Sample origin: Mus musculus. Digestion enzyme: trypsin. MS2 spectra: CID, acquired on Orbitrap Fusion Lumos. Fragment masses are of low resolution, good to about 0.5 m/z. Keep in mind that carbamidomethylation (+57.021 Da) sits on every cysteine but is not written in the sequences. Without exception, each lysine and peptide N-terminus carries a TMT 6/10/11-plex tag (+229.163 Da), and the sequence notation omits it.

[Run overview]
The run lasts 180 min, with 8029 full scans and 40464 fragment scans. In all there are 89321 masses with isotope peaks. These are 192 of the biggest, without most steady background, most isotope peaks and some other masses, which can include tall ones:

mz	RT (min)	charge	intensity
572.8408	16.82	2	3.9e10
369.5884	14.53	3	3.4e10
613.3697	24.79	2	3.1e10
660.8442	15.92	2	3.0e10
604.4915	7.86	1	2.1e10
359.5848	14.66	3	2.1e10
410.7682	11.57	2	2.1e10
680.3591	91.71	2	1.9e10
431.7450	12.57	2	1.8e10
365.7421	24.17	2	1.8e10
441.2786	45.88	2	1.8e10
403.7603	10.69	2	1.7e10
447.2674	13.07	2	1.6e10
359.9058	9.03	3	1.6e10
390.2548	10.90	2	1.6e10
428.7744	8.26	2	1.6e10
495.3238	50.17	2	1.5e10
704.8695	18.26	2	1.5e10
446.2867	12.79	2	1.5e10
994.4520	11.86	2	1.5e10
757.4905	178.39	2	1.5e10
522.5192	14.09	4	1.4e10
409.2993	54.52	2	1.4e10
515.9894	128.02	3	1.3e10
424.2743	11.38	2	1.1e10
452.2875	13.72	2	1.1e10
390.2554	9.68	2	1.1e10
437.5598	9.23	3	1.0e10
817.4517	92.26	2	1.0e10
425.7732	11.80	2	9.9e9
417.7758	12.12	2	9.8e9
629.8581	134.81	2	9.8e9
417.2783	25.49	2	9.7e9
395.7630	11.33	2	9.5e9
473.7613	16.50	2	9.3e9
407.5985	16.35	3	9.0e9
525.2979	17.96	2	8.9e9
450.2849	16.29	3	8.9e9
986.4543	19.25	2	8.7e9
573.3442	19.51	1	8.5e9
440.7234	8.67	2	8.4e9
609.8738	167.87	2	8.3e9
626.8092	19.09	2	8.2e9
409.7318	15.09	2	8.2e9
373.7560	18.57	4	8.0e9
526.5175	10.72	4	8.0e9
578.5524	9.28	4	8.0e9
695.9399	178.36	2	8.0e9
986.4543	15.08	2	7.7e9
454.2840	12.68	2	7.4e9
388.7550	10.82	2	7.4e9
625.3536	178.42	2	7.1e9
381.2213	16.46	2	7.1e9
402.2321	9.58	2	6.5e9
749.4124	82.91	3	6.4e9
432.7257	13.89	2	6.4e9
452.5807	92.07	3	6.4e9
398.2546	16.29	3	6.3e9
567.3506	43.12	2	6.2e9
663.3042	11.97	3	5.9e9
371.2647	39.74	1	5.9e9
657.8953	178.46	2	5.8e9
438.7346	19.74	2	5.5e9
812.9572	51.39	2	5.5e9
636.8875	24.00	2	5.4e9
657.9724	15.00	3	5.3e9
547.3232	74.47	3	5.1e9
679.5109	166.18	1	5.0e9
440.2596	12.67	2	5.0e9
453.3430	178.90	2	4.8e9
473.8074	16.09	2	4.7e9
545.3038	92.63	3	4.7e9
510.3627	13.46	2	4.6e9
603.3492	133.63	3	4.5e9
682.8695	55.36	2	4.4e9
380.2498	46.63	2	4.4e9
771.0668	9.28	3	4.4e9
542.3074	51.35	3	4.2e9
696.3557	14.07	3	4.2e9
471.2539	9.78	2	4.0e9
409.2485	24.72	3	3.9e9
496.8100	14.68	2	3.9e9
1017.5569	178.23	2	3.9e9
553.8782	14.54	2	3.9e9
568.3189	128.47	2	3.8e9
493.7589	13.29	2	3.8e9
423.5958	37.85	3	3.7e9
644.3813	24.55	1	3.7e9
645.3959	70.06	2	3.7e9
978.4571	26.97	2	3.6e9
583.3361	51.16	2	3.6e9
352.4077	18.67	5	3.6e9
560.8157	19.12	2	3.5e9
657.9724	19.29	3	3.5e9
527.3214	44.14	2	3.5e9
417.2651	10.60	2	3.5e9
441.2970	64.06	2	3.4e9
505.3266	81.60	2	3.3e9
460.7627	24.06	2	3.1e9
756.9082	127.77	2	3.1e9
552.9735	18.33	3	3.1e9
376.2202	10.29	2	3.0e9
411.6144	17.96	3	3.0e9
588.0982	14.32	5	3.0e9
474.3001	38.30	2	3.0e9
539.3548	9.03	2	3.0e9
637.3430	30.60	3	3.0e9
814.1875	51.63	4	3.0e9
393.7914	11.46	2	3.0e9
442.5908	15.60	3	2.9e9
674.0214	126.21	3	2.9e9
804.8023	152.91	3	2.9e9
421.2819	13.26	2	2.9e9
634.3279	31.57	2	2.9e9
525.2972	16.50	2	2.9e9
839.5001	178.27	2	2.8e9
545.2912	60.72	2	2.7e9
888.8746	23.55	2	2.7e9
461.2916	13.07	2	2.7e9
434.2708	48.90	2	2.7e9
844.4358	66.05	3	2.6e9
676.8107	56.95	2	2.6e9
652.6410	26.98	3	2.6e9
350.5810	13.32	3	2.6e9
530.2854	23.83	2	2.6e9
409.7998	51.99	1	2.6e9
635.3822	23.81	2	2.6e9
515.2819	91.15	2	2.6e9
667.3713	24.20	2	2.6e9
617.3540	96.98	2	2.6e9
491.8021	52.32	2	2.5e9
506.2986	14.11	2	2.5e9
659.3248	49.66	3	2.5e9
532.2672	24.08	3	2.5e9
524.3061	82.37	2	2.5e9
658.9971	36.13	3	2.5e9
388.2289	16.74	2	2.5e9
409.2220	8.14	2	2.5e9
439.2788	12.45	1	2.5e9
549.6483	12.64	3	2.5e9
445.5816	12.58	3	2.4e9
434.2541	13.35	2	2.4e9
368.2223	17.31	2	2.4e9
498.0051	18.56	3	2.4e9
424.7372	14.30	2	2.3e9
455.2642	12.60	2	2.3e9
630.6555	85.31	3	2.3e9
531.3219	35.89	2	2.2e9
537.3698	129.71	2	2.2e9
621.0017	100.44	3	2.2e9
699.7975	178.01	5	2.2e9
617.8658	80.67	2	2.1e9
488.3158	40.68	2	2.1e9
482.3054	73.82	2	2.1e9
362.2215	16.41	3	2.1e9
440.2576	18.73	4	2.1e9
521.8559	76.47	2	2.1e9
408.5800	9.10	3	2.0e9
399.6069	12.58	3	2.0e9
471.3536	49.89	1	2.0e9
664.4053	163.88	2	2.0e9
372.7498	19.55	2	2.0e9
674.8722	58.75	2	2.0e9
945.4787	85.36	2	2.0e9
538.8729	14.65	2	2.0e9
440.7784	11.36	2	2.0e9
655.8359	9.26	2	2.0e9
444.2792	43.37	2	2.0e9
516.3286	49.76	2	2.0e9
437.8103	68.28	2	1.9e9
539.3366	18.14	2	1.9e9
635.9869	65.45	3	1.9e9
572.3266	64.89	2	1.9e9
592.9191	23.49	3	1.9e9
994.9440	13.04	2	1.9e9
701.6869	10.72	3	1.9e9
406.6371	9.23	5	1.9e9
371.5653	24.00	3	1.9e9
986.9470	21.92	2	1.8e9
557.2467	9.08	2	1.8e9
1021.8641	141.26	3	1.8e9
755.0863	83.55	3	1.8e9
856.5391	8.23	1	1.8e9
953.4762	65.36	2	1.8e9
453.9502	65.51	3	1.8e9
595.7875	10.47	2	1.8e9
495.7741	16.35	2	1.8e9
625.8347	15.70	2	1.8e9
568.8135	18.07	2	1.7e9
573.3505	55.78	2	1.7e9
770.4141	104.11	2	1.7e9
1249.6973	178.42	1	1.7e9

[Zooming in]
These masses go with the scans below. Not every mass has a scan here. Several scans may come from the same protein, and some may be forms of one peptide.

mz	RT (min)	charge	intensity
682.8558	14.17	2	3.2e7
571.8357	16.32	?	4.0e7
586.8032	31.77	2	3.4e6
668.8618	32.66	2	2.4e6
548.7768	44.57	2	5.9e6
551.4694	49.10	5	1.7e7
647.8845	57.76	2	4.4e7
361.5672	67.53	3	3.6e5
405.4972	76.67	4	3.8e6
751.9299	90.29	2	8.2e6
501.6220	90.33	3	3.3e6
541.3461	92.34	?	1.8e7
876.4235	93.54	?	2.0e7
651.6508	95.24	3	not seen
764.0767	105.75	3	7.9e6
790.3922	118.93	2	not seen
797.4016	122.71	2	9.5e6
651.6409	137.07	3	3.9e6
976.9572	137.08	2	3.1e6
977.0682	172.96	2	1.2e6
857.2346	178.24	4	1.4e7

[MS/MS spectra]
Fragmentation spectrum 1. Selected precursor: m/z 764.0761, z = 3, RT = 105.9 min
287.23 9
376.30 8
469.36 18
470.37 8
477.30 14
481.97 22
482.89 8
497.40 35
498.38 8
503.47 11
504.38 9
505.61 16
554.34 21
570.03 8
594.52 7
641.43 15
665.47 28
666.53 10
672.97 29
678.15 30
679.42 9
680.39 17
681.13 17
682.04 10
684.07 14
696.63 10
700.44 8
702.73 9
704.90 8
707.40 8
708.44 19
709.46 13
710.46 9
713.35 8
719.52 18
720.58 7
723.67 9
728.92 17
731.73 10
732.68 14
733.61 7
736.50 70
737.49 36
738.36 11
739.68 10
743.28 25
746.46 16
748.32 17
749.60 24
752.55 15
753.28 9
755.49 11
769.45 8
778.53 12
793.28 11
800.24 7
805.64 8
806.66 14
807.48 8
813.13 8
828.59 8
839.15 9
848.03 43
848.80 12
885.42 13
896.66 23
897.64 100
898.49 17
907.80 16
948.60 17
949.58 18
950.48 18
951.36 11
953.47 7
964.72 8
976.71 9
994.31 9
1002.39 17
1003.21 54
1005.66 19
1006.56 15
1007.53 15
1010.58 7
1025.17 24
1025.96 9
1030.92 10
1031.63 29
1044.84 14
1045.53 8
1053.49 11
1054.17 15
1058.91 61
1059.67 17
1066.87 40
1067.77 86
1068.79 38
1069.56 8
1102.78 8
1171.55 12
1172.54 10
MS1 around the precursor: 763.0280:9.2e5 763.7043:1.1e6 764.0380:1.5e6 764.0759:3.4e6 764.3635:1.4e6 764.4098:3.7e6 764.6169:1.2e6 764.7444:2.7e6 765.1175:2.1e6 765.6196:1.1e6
First choice: GPLPAAPPTAPERQPSW(+3.99)ER
Confidence: 0.85
Also possible: anything else [0.15]
Source protein: Reticulon-4 (Rtn4, Q99P72)
Peak labels:
| m/z | ion |
|---|---|
| 897.64 | y16^2 |
| 736.50 | b6 |
| 1058.91 | b18^2 |
| 737.49 | b6 iso1 |
| 497.40 | b3 |
| 1031.63 | b9 |
| 665.47 | b5 |
| 481.97 | y7^2 |
| 469.36 | a3 |
| 681.13 | y11^2 |
| 666.53 | b5 iso1 |
| 287.23 | b1 |
| 994.31 | b17^2 |
| 1102.78 | b10 |
| 498.38 | b3 iso1 |
| 594.52 | b4 |

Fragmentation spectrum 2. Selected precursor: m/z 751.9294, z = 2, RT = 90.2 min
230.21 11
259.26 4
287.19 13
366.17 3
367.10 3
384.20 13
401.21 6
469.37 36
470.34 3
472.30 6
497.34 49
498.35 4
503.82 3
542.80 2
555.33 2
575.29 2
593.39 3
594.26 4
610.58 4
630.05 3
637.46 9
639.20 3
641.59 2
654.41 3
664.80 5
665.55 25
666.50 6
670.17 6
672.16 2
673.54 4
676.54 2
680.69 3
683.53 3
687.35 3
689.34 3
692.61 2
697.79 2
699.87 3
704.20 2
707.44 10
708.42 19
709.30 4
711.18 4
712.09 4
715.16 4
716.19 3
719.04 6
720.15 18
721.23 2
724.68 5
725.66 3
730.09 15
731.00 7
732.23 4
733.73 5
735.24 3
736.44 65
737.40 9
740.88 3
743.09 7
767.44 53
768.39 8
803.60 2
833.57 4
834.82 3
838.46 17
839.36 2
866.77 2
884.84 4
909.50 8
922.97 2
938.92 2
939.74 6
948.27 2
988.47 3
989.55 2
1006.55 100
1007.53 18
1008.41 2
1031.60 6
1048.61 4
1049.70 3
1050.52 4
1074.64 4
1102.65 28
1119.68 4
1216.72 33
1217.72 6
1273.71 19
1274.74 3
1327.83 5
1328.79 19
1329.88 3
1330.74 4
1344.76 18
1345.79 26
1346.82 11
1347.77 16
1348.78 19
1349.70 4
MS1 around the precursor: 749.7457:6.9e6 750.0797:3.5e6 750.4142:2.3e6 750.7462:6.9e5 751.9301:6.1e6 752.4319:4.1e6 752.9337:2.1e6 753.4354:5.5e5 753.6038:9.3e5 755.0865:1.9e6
Relative to scan 1, the neutral mass is about 787.36 Da lighter. The peaks in common include that scan's b1, b3, b5, b6, b9 and b10. Shifted by that mass, divided by the ion's charge: that scan's y16^2 to 503.82 (y10^2 here).
First choice: GPLPAAPPTAPER
Confidence: 0.99
Source protein: Reticulon-4 (Rtn4, Q99P72)
Peak labels:
| m/z | ion |
|---|---|
| 1006.55 | y10 |
| 736.44 | b6 |
| 767.44 | y7 |
| 497.34 | b3 |
| 469.37 | a3 |
| 1216.72 | y12 |
| 1102.65 | b10 |
| 665.55 | b5 |
| 1328.79 | b12 |
| 1007.53 | y10 iso1 |
| 838.46 | y8 |
| 287.19 | b1 |
| 637.46 | a5 |
| 737.40 | b6 iso1 |
| 768.39 | y7 iso1 |
| 909.50 | y9 |
| 1217.72 | y12 iso1 |
| 1031.60 | b9 |
| 472.30 | y4 |
| 401.21 | y3 |
| 666.50 | b5 iso1 |
| 833.57 | b7 |
| 1074.64 | a10 |
| 1119.68 | y11 |
| 498.35 | b3 iso1 |
| 259.26 | a1 |
| 366.17 | b2-H2O |
| 988.47 | y10-H2O |
| 503.82 | y10^2 |
| 1329.88 | b12 iso1 |
| 555.33 | y5-H2O |
| 839.36 | y8 iso1 |

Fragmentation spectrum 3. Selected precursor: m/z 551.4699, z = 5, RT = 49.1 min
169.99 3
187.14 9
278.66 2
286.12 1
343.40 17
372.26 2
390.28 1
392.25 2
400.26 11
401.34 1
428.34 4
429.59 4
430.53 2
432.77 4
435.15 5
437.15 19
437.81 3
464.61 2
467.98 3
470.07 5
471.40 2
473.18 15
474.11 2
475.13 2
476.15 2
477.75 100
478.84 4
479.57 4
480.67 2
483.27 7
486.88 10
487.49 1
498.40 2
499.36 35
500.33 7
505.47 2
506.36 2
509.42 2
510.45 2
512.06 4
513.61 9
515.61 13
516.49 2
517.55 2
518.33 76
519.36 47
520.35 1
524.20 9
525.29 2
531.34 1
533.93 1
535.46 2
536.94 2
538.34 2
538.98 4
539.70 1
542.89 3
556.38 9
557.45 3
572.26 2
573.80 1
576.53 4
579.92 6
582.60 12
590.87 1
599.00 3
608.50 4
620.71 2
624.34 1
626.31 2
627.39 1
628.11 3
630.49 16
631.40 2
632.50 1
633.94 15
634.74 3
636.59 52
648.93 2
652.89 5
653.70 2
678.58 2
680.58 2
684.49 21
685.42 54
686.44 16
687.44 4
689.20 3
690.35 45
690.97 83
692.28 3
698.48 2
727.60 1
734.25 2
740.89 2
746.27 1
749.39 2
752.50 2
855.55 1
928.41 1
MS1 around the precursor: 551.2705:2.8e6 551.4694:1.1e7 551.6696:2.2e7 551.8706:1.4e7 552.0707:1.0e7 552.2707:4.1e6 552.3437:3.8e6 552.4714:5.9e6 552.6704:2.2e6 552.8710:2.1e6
First choice: not identified

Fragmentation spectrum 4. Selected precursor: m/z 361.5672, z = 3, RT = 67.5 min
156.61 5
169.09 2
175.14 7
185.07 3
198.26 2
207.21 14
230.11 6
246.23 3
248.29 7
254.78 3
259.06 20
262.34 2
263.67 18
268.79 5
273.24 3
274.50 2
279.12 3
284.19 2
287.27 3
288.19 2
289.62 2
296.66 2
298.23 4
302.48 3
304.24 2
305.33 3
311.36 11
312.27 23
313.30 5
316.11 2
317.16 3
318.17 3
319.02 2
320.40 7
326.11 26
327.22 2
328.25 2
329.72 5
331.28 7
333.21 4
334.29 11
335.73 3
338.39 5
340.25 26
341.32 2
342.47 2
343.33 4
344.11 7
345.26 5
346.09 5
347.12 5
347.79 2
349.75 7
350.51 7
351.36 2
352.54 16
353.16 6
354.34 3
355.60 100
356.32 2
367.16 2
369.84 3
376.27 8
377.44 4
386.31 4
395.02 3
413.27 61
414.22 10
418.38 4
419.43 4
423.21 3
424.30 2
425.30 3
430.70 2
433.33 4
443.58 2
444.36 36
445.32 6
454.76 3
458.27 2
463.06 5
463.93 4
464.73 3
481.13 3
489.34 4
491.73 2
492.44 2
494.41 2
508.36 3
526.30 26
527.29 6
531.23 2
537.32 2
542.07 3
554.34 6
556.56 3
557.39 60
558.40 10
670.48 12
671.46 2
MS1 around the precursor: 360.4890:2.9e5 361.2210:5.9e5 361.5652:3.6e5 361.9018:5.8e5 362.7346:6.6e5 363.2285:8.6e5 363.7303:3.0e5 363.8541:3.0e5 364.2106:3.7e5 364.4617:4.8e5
First choice: TLLLTHR
Confidence: 0.80
Also possible: TILLTHR [0.15]
Source protein: 5-taurinomethyluridine-[tRNA] synthase subunit MTO1, mitochondrial (Mto1, Q923Z3) (or a close relative)
Peak labels under the best match:
| m/z | ion |
|---|---|
| 355.60 | precursor-H2O^3 |
| 413.27 | y3 |
| 557.39 | b3 |
| 444.36 | b2 |
| 526.30 | y4 |
| 312.27 | y2 |
| 263.67 | y4^2 |
| 207.21 | y3^2 |
| 670.48 | b4 |
| 311.36 | y5-H2O^2 |
| 414.22 | y3 iso1 |
| 558.40 | b3 iso1 |
| 175.14 | y1 |
| 331.28 | b1 |
| 445.32 | b2 iso1 |
| 527.29 | y4 iso1 |
| 671.46 | b4 iso1 |

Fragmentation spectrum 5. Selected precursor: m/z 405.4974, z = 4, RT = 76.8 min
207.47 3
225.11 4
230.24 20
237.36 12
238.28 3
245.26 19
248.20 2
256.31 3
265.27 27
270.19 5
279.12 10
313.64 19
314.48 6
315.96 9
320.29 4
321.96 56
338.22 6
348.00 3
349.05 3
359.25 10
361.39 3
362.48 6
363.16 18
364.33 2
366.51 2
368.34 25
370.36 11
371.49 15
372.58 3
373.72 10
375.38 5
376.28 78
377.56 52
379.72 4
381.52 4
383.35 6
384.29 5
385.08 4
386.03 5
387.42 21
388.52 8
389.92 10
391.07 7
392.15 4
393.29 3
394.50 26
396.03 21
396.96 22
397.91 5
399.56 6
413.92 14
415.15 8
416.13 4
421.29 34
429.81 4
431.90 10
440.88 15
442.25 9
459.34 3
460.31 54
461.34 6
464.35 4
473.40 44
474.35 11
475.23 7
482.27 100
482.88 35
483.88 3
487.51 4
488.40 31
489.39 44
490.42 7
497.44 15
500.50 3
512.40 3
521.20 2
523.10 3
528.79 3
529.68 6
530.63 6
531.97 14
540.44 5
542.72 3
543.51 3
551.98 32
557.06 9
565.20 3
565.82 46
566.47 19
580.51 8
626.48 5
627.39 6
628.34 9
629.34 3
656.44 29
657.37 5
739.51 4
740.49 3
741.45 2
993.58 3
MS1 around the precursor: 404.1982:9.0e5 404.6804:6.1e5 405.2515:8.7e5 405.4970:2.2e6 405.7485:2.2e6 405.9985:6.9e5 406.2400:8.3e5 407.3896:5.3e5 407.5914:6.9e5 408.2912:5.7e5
First choice: ETPVHSLHLK
Confidence: 0.99
Source protein: Adipose-secreted signaling protein (Adissp, Q9D1K7)
Peak labels:
| m/z | ion |
|---|---|
| 482.27 | y6^2 |
| 376.28 | y1 |
| 321.96 | y6^3 |
| 460.31 | b2 |
| 377.56 | b8^3 |
| 565.82 | b8^2 |
| 489.39 | y2 |
| 421.29 | y9^3 |
| 488.40 | b7-H2O^2 |
| 656.44 | b4 |
| 387.42 | y8^3 |
| 245.26 | y2^2 |
| 497.44 | b7^2 |
| 440.88 | b6^2 |
| 413.92 | y5^2 |
| 531.97 | y7^2 |
| 370.36 | y4^2 |
| 431.90 | b6-H2O^2 |
| 359.25 | b1 |
| 442.25 | b2-H2O |
| 580.51 | y8^2 |
| 490.42 | y2 iso1 |
| 461.34 | b2 iso1 |
| 626.48 | y3 |
| 657.37 | b4 iso1 |
| 739.51 | y4 |
| 993.58 | b7 |

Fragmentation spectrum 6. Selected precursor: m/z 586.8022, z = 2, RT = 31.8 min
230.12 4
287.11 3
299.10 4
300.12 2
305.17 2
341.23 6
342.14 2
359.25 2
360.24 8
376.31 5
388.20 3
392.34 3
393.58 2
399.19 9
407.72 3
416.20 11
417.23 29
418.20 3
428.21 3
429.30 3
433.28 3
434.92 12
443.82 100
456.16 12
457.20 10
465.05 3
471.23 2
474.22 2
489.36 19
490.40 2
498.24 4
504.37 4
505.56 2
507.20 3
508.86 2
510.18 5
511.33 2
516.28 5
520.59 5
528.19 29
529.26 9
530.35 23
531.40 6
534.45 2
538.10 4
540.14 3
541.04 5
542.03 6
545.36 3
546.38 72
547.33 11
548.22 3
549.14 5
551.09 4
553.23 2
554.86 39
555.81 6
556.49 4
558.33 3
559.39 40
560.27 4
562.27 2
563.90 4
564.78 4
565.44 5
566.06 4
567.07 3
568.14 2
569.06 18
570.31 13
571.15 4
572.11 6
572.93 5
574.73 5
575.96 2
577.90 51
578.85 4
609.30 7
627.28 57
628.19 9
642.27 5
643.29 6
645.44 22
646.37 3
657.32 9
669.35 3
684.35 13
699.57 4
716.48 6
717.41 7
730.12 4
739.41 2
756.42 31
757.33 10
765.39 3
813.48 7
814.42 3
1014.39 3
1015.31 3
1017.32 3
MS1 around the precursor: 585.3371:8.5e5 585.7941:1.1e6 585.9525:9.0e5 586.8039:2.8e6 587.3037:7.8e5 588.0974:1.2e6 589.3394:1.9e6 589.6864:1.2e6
First choice: unidentified

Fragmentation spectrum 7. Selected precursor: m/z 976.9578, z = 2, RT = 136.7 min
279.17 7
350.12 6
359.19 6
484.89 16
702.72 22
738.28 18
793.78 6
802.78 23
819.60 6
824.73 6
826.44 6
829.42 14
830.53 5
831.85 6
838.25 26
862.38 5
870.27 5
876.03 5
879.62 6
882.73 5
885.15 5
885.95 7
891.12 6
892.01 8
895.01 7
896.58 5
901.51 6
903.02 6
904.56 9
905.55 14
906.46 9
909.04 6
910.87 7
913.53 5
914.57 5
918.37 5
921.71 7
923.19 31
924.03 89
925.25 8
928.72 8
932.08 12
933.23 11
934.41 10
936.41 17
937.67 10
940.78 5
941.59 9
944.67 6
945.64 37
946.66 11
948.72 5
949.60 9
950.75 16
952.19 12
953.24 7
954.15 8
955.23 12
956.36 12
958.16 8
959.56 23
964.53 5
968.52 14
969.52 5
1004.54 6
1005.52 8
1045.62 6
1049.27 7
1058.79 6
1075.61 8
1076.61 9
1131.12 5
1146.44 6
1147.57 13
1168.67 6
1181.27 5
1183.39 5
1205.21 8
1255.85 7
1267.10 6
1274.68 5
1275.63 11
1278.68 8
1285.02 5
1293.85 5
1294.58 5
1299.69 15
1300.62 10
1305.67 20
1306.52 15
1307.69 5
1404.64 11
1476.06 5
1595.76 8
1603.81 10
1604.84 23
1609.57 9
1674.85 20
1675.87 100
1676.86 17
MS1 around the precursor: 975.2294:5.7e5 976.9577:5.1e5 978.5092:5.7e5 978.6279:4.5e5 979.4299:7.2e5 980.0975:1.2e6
First choice: EPESFNAAAQEAEAPY
Confidence: 0.85
Also possible: anything else [0.15]
Source protein: Reticulon-4 (Rtn4, Q99P72)
Peak labels:
| m/z | ion |
|---|---|
| 1674.85 | b14 |
| 905.55 | a6 |
| 1603.81 | b13 |
| 949.60 | y9 |
| 1075.61 | b8 |
| 279.17 | y2 |
| 1146.44 | b9 |
| 819.60 | b5 |
| 350.12 | y3 |
| 359.19 | b1 |
| 1004.54 | b7 |
| 1274.68 | b10 |

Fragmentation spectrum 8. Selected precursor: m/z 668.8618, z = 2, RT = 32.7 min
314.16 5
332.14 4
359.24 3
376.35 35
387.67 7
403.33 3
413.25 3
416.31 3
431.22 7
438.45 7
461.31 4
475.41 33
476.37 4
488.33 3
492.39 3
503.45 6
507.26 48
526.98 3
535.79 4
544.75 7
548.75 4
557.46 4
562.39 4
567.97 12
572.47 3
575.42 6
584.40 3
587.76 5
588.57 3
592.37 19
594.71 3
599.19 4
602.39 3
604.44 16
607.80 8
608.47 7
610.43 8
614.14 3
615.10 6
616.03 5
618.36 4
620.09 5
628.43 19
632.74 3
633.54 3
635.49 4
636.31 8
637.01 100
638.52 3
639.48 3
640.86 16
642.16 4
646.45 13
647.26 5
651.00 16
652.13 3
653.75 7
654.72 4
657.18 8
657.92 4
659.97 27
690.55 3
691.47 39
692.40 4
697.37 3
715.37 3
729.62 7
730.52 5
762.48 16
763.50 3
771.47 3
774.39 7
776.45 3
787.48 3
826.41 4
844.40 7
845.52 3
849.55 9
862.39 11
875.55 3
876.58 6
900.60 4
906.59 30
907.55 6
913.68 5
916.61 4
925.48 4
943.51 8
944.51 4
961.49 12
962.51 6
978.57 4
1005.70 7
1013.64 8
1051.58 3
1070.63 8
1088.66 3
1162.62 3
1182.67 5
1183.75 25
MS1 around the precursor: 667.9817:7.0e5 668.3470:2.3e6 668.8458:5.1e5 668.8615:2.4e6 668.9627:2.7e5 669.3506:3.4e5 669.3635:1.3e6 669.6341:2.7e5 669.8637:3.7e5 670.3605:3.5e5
First choice: EEMNEVK
Confidence: 0.45
Also possible: anything else [0.55]
Source protein: Chondroitin sulfate N-acetylgalactosaminyltransferase 1 (Csgalnact1, Q8BJQ9), if the peptide is right
Peak labels:
| m/z | ion |
|---|---|
| 376.35 | y1 |
| 475.41 | y2 |
| 659.97 | precursor-H2O^2 |
| 604.44 | y3 |
| 961.49 | b6 |
| 862.39 | b5 |
| 849.55 | y5 |
| 943.51 | b6-H2O |
| 844.40 | b5-H2O |
| 962.51 | b6 iso1 |
| 978.57 | y6 |
| 476.37 | y2 iso1 |
| 488.33 | b2 |
| 359.24 | b1 |
| 845.52 | b5-H2O iso1 |
| 715.37 | b4-H2O |

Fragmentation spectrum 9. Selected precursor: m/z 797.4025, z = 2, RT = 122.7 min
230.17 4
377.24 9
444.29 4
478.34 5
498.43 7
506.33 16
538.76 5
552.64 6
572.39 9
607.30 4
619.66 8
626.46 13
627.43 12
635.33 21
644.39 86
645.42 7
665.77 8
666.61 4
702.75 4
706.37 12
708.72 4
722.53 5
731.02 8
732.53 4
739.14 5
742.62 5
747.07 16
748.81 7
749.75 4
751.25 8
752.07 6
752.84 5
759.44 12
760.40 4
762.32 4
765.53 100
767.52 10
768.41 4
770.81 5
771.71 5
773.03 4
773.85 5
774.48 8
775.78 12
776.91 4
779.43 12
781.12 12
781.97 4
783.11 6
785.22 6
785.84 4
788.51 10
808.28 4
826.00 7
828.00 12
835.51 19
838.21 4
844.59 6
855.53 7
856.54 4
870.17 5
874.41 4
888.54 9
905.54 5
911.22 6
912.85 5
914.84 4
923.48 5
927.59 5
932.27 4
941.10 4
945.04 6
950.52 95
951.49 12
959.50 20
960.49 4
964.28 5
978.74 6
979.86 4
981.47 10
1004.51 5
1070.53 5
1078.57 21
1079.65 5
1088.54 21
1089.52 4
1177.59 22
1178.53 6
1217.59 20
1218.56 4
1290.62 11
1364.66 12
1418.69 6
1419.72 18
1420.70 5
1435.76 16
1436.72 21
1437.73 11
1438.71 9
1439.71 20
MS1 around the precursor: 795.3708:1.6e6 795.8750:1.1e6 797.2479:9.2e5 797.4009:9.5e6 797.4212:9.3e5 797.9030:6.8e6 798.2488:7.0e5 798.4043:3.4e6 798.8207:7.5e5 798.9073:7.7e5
First choice: FEEAEDQVLER
Confidence: 0.99
Source protein: Nestin (Nes, Q6P5H2)
Peak labels:
| m/z | ion |
|---|---|
| 950.52 | b6 |
| 644.39 | y5 |
| 1177.59 | b8 |
| 1088.54 | y9 |
| 1078.57 | b7 |
| 635.33 | b3 |
| 959.50 | y8 |
| 1217.59 | y10 |
| 835.51 | b5 |
| 1419.72 | b10 |
| 506.33 | b2 |
| 626.46 | y5-H2O |
| 951.49 | b6 iso1 |
| 759.44 | y6 |
| 706.37 | b4 |
| 1290.62 | b9 |
| 788.51 | precursor-H2O^2 |
| 377.24 | b1 |
| 888.54 | y7 |
| 645.42 | y5 iso1 |
| 1178.53 | b8 iso1 |
| 1070.53 | y9-H2O |
| 478.34 | a2 |
| 1079.65 | b7 iso1 |
| 1420.70 | b10 iso1 |
| 760.40 | y6 iso1 |
| 1089.52 | y9 iso1 |
| 960.49 | y8 iso1 |
| 607.30 | a3 |
| 1218.56 | y10 iso1 |

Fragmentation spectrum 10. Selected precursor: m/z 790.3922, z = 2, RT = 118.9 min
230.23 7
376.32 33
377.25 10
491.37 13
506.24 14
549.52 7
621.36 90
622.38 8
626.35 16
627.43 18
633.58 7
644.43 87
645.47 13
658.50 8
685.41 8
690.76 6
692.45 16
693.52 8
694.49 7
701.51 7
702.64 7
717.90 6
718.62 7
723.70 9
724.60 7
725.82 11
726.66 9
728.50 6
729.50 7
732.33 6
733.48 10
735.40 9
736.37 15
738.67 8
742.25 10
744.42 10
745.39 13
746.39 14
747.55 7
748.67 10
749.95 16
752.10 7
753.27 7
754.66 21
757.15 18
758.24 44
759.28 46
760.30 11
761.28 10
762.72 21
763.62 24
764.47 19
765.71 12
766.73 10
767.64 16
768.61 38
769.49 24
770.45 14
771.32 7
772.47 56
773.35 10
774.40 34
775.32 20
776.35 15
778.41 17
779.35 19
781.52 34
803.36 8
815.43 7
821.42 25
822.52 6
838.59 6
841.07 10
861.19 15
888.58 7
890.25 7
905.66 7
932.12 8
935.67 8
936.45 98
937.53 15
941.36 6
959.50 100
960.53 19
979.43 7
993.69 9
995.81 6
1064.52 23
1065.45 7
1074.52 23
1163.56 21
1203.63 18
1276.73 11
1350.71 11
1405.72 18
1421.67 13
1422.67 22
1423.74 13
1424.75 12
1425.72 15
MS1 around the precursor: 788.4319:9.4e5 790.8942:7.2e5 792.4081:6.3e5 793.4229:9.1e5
First choice: FEDAEDQVLER
Confidence: 0.99
Source protein: Nestin (Nes, Q6P5H2)
Peak labels:
| m/z | ion |
|---|---|
| 959.50 | y8 |
| 936.45 | b6 |
| 621.36 | b3 |
| 644.43 | y5 |
| 759.28 | y6 |
| 781.52 | precursor-H2O^2 |
| 821.42 | b5 |
| 1064.52 | b7 |
| 1074.52 | y9 |
| 1163.56 | b8 |
| 960.53 | y8 iso1 |
| 1405.72 | b10 |
| 1203.63 | y10 |
| 627.43 | y5-NH3 |
| 626.35 | y5-H2O |
| 692.45 | b4 |
| 937.53 | b6 iso1 |
| 506.24 | b2 |
| 645.47 | y5 iso1 |
| 1276.73 | b9 |
| 760.30 | y6 iso1 |
| 377.25 | b1 |
| 803.36 | b5-H2O |
| 622.38 | b3 iso1 |
| 693.52 | b4 iso1 |
| 888.58 | y7 |
| 1065.45 | b7 iso1 |
| 822.52 | b5 iso1 |

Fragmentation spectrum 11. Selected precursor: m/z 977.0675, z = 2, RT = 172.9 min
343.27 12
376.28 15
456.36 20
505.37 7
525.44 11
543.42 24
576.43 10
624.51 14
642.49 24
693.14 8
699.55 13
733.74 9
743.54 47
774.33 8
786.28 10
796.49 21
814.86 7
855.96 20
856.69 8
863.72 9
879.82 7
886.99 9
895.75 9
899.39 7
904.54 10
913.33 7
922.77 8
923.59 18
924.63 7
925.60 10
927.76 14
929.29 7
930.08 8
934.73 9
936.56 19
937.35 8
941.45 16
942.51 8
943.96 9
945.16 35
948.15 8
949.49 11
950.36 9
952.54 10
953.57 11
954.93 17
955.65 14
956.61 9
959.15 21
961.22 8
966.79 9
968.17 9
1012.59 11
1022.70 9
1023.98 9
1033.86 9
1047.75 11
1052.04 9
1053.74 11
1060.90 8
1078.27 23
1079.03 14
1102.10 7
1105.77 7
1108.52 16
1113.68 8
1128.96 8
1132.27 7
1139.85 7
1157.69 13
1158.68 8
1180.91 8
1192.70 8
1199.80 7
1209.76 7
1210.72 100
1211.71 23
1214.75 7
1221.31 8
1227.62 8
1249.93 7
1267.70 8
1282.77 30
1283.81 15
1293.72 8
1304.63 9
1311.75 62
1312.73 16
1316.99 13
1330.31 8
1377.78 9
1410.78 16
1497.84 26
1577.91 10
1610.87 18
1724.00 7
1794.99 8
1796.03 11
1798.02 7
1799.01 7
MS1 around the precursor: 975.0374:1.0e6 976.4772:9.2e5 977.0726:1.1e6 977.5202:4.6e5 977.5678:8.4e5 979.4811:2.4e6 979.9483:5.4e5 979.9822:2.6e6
First choice: LLSVTPTSEGYSIK
Confidence: 0.99
Source protein: Adipose-secreted signaling protein (Adissp, Q9D1K7)
Peak labels:
| m/z | ion |
|---|---|
| 1210.72 | y9 |
| 1311.75 | y10 |
| 743.54 | b5 |
| 1497.84 | y12 |
| 642.49 | b4 |
| 543.42 | b3 |
| 1211.71 | y9 iso1 |
| 796.49 | y5 |
| 456.36 | b2 |
| 923.59 | b7-H2O |
| 1610.87 | y13 |
| 1410.78 | y11 |
| 1312.73 | y10 iso1 |
| 376.28 | y1 |
| 624.51 | b4-H2O |
| 1157.69 | b9 |
| 343.27 | b1 |
| 525.44 | b3-H2O |
| 1012.59 | y7 |
| 1577.91 | b13 |
| 925.60 | y6 |
| 576.43 | y3 |
| 1377.78 | b11 |
| 968.17 | precursor-H2O^2 |
| 1113.68 | y8 |
| 1192.70 | y9-H2O |
| 1293.72 | y10-H2O |
| 1158.68 | b9 iso1 |
| 1214.75 | b10 |

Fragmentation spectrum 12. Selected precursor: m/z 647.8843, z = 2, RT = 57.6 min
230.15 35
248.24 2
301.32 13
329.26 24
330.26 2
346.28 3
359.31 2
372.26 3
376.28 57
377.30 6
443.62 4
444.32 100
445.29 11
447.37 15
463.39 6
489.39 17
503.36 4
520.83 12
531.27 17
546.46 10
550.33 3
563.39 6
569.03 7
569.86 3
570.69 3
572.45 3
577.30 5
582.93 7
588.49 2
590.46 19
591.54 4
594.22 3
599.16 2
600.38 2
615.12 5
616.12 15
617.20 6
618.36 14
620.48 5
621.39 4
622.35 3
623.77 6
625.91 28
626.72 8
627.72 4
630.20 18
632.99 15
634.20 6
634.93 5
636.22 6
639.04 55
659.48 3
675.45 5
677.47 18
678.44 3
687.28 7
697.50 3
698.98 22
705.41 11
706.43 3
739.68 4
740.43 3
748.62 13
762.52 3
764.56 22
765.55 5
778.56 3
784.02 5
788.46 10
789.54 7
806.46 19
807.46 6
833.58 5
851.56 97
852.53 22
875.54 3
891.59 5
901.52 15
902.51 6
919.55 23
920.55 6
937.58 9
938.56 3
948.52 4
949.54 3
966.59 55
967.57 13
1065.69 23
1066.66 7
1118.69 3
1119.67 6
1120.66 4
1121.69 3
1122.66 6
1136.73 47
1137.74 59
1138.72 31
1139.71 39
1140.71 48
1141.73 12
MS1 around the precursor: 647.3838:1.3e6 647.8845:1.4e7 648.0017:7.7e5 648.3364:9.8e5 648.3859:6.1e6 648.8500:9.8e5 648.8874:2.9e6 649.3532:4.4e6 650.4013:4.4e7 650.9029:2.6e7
First choice: VDSSSTIK
Confidence: 0.99
Source protein: Zinc finger protein 185 (Znf185, Q62394)
Peak labels:
| m/z | ion |
|---|---|
| 444.32 | b2 |
| 851.56 | y6 |
| 376.28 | y1 |
| 639.04 | precursor-H2O^2 |
| 966.59 | y7 |
| 329.26 | b1 |
| 919.55 | b7 |
| 852.53 | y6 iso1 |
| 764.56 | y5 |
| 806.46 | b6 |
| 590.46 | y3 |
| 677.47 | y4 |
| 489.39 | y2 |
| 531.27 | b3 |
| 901.52 | b7-H2O |
| 618.36 | b4 |
| 967.57 | y7 iso1 |
| 301.32 | a1 |
| 445.29 | b2 iso1 |
| 705.41 | b5 |
| 788.46 | b6-H2O |
| 920.55 | b7 iso1 |
| 377.30 | y1 iso1 |
| 807.46 | b6 iso1 |
| 902.51 | b7-H2O iso1 |
| 765.55 | y5 iso1 |
| 833.58 | y6-H2O |
| 891.59 | a7 |
| 591.54 | y3 iso1 |
| 948.52 | y7-H2O |
| 503.36 | a3 |
| 706.43 | b5 iso1 |
| 659.48 | y4-H2O |
| 678.44 | y4 iso1 |
| 572.45 | y3-H2O |
| 600.38 | b4-H2O |
| 359.31 | y1-NH3 |

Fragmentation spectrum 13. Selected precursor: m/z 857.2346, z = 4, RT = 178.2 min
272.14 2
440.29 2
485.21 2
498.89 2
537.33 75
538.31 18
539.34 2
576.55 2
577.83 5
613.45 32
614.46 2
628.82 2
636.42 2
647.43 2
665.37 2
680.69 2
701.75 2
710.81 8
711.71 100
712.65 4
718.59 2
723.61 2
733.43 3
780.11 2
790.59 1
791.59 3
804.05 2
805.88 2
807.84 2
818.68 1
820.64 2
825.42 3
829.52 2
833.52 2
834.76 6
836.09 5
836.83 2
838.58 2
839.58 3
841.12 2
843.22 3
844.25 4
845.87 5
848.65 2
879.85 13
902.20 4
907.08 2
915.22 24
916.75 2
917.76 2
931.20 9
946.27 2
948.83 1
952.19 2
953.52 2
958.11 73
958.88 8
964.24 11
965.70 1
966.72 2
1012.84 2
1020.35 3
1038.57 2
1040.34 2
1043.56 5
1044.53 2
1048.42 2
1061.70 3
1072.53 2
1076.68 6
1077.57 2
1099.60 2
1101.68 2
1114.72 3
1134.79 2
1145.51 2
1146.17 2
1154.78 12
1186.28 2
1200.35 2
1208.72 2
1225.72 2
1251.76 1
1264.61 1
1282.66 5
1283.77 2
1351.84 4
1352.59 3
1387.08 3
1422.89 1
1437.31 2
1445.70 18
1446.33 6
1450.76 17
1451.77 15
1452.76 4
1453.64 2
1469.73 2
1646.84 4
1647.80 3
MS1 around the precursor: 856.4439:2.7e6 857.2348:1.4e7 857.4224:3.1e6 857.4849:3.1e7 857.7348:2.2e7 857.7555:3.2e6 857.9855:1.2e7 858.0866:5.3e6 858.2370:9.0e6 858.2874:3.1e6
First choice: KPAAGLSAAPVPPAAAPLLDFSSDSVPPAPR
Confidence: 0.98
Source protein: Reticulon-4 (Rtn4, Q99P72)
Peak labels:
| m/z | ion |
|---|---|
| 711.71 | b11^2 |
| 537.33 | y5 |
| 613.45 | b9^2 |
| 915.22 | b16^2 |
| 1445.70 | b26^2 |
| 538.31 | y5 iso1 |
| 879.85 | b15^2 |
| 1154.78 | b8 |
| 1076.68 | b19^2 |
| 577.83 | b8^2 |
| 844.25 | b14^2 |
| 1020.35 | b18^2 |
| 498.89 | b6^2 |
| 636.42 | y6 |
| 1225.72 | b9 |
| 1208.72 | b9-NH3 |
| 723.61 | y7 |
| 838.58 | y8 |

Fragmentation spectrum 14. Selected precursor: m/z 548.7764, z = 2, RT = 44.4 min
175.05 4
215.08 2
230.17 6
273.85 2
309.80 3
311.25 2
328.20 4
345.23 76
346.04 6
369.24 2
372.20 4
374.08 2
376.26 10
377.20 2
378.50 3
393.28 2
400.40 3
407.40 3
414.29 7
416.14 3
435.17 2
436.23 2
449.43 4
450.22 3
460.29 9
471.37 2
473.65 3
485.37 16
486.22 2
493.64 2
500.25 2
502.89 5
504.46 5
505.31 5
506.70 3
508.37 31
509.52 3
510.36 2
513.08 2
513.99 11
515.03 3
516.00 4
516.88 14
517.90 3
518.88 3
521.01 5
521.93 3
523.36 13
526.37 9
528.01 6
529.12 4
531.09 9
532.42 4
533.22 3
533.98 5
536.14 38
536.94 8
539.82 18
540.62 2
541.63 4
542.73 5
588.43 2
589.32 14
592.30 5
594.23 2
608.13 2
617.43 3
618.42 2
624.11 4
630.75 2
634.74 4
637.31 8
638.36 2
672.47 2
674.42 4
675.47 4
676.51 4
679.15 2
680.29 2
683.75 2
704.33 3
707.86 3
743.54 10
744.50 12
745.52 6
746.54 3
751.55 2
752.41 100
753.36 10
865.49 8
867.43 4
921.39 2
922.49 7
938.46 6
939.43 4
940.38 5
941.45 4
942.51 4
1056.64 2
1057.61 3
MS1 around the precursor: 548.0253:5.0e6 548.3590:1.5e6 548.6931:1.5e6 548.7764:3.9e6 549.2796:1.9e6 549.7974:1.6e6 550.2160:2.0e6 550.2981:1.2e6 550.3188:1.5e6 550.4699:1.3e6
First choice: YDEDLGR
Confidence: 0.98
Source protein: Spermatogenesis-associated serine-rich protein 2 (Spats2, Q8K1N4)
Peak labels:
| m/z | ion |
|---|---|
| 752.41 | b4 |
| 345.23 | y3 |
| 508.37 | b2 |
| 539.82 | precursor-H2O^2 |
| 589.32 | y5 |
| 753.36 | b4 iso1 |
| 460.29 | y4 |
| 865.49 | b5 |
| 637.31 | b3 |
| 922.49 | b6 |
| 328.20 | y3-NH3 |
| 704.33 | y6 |
| 509.52 | b2 iso1 |
| 393.28 | b1 |
| 638.36 | b3 iso1 |

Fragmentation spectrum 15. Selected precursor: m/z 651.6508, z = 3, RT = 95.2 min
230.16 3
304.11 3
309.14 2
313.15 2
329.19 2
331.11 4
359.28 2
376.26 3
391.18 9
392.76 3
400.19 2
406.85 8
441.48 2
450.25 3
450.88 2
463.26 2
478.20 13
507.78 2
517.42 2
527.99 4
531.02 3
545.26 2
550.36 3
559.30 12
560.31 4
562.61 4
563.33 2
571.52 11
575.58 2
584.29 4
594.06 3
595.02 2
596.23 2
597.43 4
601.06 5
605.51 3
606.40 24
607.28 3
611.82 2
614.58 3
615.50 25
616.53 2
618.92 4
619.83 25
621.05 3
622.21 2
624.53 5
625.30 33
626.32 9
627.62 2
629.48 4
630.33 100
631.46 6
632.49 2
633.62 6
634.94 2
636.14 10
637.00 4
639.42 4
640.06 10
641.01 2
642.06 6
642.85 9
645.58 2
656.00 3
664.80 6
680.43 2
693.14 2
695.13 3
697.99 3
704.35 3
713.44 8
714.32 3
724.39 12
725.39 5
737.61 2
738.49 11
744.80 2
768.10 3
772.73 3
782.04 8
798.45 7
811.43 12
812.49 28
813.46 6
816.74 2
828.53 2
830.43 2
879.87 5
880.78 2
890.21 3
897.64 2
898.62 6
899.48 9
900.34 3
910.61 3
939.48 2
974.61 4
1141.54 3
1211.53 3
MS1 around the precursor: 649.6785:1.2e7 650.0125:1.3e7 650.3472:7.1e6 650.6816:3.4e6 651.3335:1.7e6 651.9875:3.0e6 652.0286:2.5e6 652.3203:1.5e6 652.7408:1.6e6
First choice: AEEPGVSDQSVFSSER
Confidence: 0.99
Source protein: Lamina-associated polypeptide 2, isoforms alpha/zeta (Tmpo, Q61033)
Peak labels:
| m/z | ion |
|---|---|
| 625.30 | y5 |
| 812.49 | b6 |
| 615.50 | b10^2 |
| 606.40 | b10-H2O^2 |
| 478.20 | y4 |
| 724.39 | y6 |
| 559.30 | b3 |
| 811.43 | y7 |
| 738.49 | b12^2 |
| 571.52 | y10^2 |
| 899.48 | b7 |
| 626.32 | y5 iso1 |
| 391.18 | y3 |
| 782.04 | b13^2 |
| 713.44 | b5 |
| 813.46 | b6 iso1 |
| 725.39 | y6 iso1 |
| 560.31 | b3 iso1 |
| 304.11 | y2 |
| 1141.54 | y10 |
| 714.32 | b5 iso1 |
| 697.99 | y13^2 |
| 900.34 | b7 iso1 |
| 939.48 | y8 |

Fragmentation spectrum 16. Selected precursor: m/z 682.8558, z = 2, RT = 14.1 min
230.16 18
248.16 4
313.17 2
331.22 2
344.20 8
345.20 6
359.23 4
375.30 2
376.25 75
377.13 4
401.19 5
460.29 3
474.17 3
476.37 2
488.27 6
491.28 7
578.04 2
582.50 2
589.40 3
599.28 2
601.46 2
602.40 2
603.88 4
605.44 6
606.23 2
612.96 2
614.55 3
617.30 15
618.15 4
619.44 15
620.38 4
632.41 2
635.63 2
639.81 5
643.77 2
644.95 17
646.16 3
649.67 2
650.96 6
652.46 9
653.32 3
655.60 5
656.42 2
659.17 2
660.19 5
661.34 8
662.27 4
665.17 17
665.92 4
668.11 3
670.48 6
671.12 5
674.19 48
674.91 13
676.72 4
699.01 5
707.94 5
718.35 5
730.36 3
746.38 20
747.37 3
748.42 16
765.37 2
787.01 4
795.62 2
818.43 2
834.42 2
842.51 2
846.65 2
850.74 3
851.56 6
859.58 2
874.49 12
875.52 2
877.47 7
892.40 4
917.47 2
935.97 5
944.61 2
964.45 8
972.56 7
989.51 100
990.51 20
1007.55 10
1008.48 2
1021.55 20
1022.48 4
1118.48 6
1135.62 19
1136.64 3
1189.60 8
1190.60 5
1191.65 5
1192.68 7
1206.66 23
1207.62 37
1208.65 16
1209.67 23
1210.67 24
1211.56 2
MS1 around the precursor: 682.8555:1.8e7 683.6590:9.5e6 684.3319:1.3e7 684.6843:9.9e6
First choice: NGSEEQDK
Confidence: 0.99
Source protein: Kinectin 1 (Ktn1, F8VQC7)
Peak labels:
| m/z | ion |
|---|---|
| 989.51 | b7 |
| 376.25 | y1 |
| 674.19 | precursor-H2O^2 |
| 990.51 | b7 iso1 |
| 746.38 | b5 |
| 1021.55 | y7 |
| 748.42 | y4 |
| 617.30 | b4 |
| 619.44 | y3 |
| 874.49 | b6 |
| 344.20 | b1 |
| 964.45 | y6 |
| 491.28 | y2 |
| 877.47 | y5 |
| 488.27 | b3 |
| 401.19 | b2 |
| 718.35 | a5 |
| 618.15 | b4 iso1 |
| 1022.48 | y7 iso1 |
| 377.13 | y1 iso1 |
| 359.23 | y1-NH3 |
| 620.38 | y3 iso1 |
| 460.29 | a3 |
| 747.37 | b5 iso1 |
| 730.36 | y4-H2O |
| 875.52 | b6 iso1 |
| 602.40 | y3-NH3 |
| 599.28 | b4-H2O |

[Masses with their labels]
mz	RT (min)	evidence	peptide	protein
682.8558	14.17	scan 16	NGSEEQDK	Ktn1
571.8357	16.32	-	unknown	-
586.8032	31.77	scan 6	unknown	-
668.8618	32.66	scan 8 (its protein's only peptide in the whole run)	EEMNEVK (only a guess)	Csgalnact1, if the peptide is right (rests on one peptide)
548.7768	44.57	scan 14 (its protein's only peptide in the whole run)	YDEDLGR	Spats2 (rests on one peptide)
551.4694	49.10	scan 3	unknown	-
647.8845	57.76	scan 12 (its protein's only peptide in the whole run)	VDSSSTIK	Znf185 (rests on one peptide)
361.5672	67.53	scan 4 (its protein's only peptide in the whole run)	TLLLTHR (I or L uncertain)	Mto1 (or a close relative) (rests on one peptide)
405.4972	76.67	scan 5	ETPVHSLHLK	Adissp
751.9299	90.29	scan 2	GPLPAAPPTAPER	Rtn4
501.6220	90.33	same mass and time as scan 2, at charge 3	GPLPAAPPTAPER	Rtn4
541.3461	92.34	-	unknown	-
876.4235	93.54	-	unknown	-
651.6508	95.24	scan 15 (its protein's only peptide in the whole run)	AEEPGVSDQSVFSSER	Tmpo (rests on one peptide)
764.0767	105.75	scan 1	GPLPAAPPTAPERQPSW(+3.99)ER	Rtn4
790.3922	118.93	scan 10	FEDAEDQVLER	Nes
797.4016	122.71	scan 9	FEEAEDQVLER	Nes
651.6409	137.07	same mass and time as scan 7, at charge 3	EPESFNAAAQEAEAPY	Rtn4
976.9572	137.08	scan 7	EPESFNAAAQEAEAPY	Rtn4
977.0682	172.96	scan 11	LLSVTPTSEGYSIK	Adissp
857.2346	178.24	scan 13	KPAAGLSAAPVPPAAAPLLDFSSDSVPPAPR	Rtn4

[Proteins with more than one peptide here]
- Scans 1, 2, 7 and 13: 4 peptides of Reticulon-4 (Rtn4, Q99P72). These scans cover residues 59-108 and 657-672 of its 1162 residues.
- Scans 5 and 11: 2 peptides of Adipose-secreted signaling protein (Adissp, Q9D1K7). These scans cover residues 82-105 of its 174 residues.
- Scans 9 and 10: 2 peptides of Nestin (Nes, Q6P5H2). These scans cover residues 709-719 and 753-763 of its 1864 residues.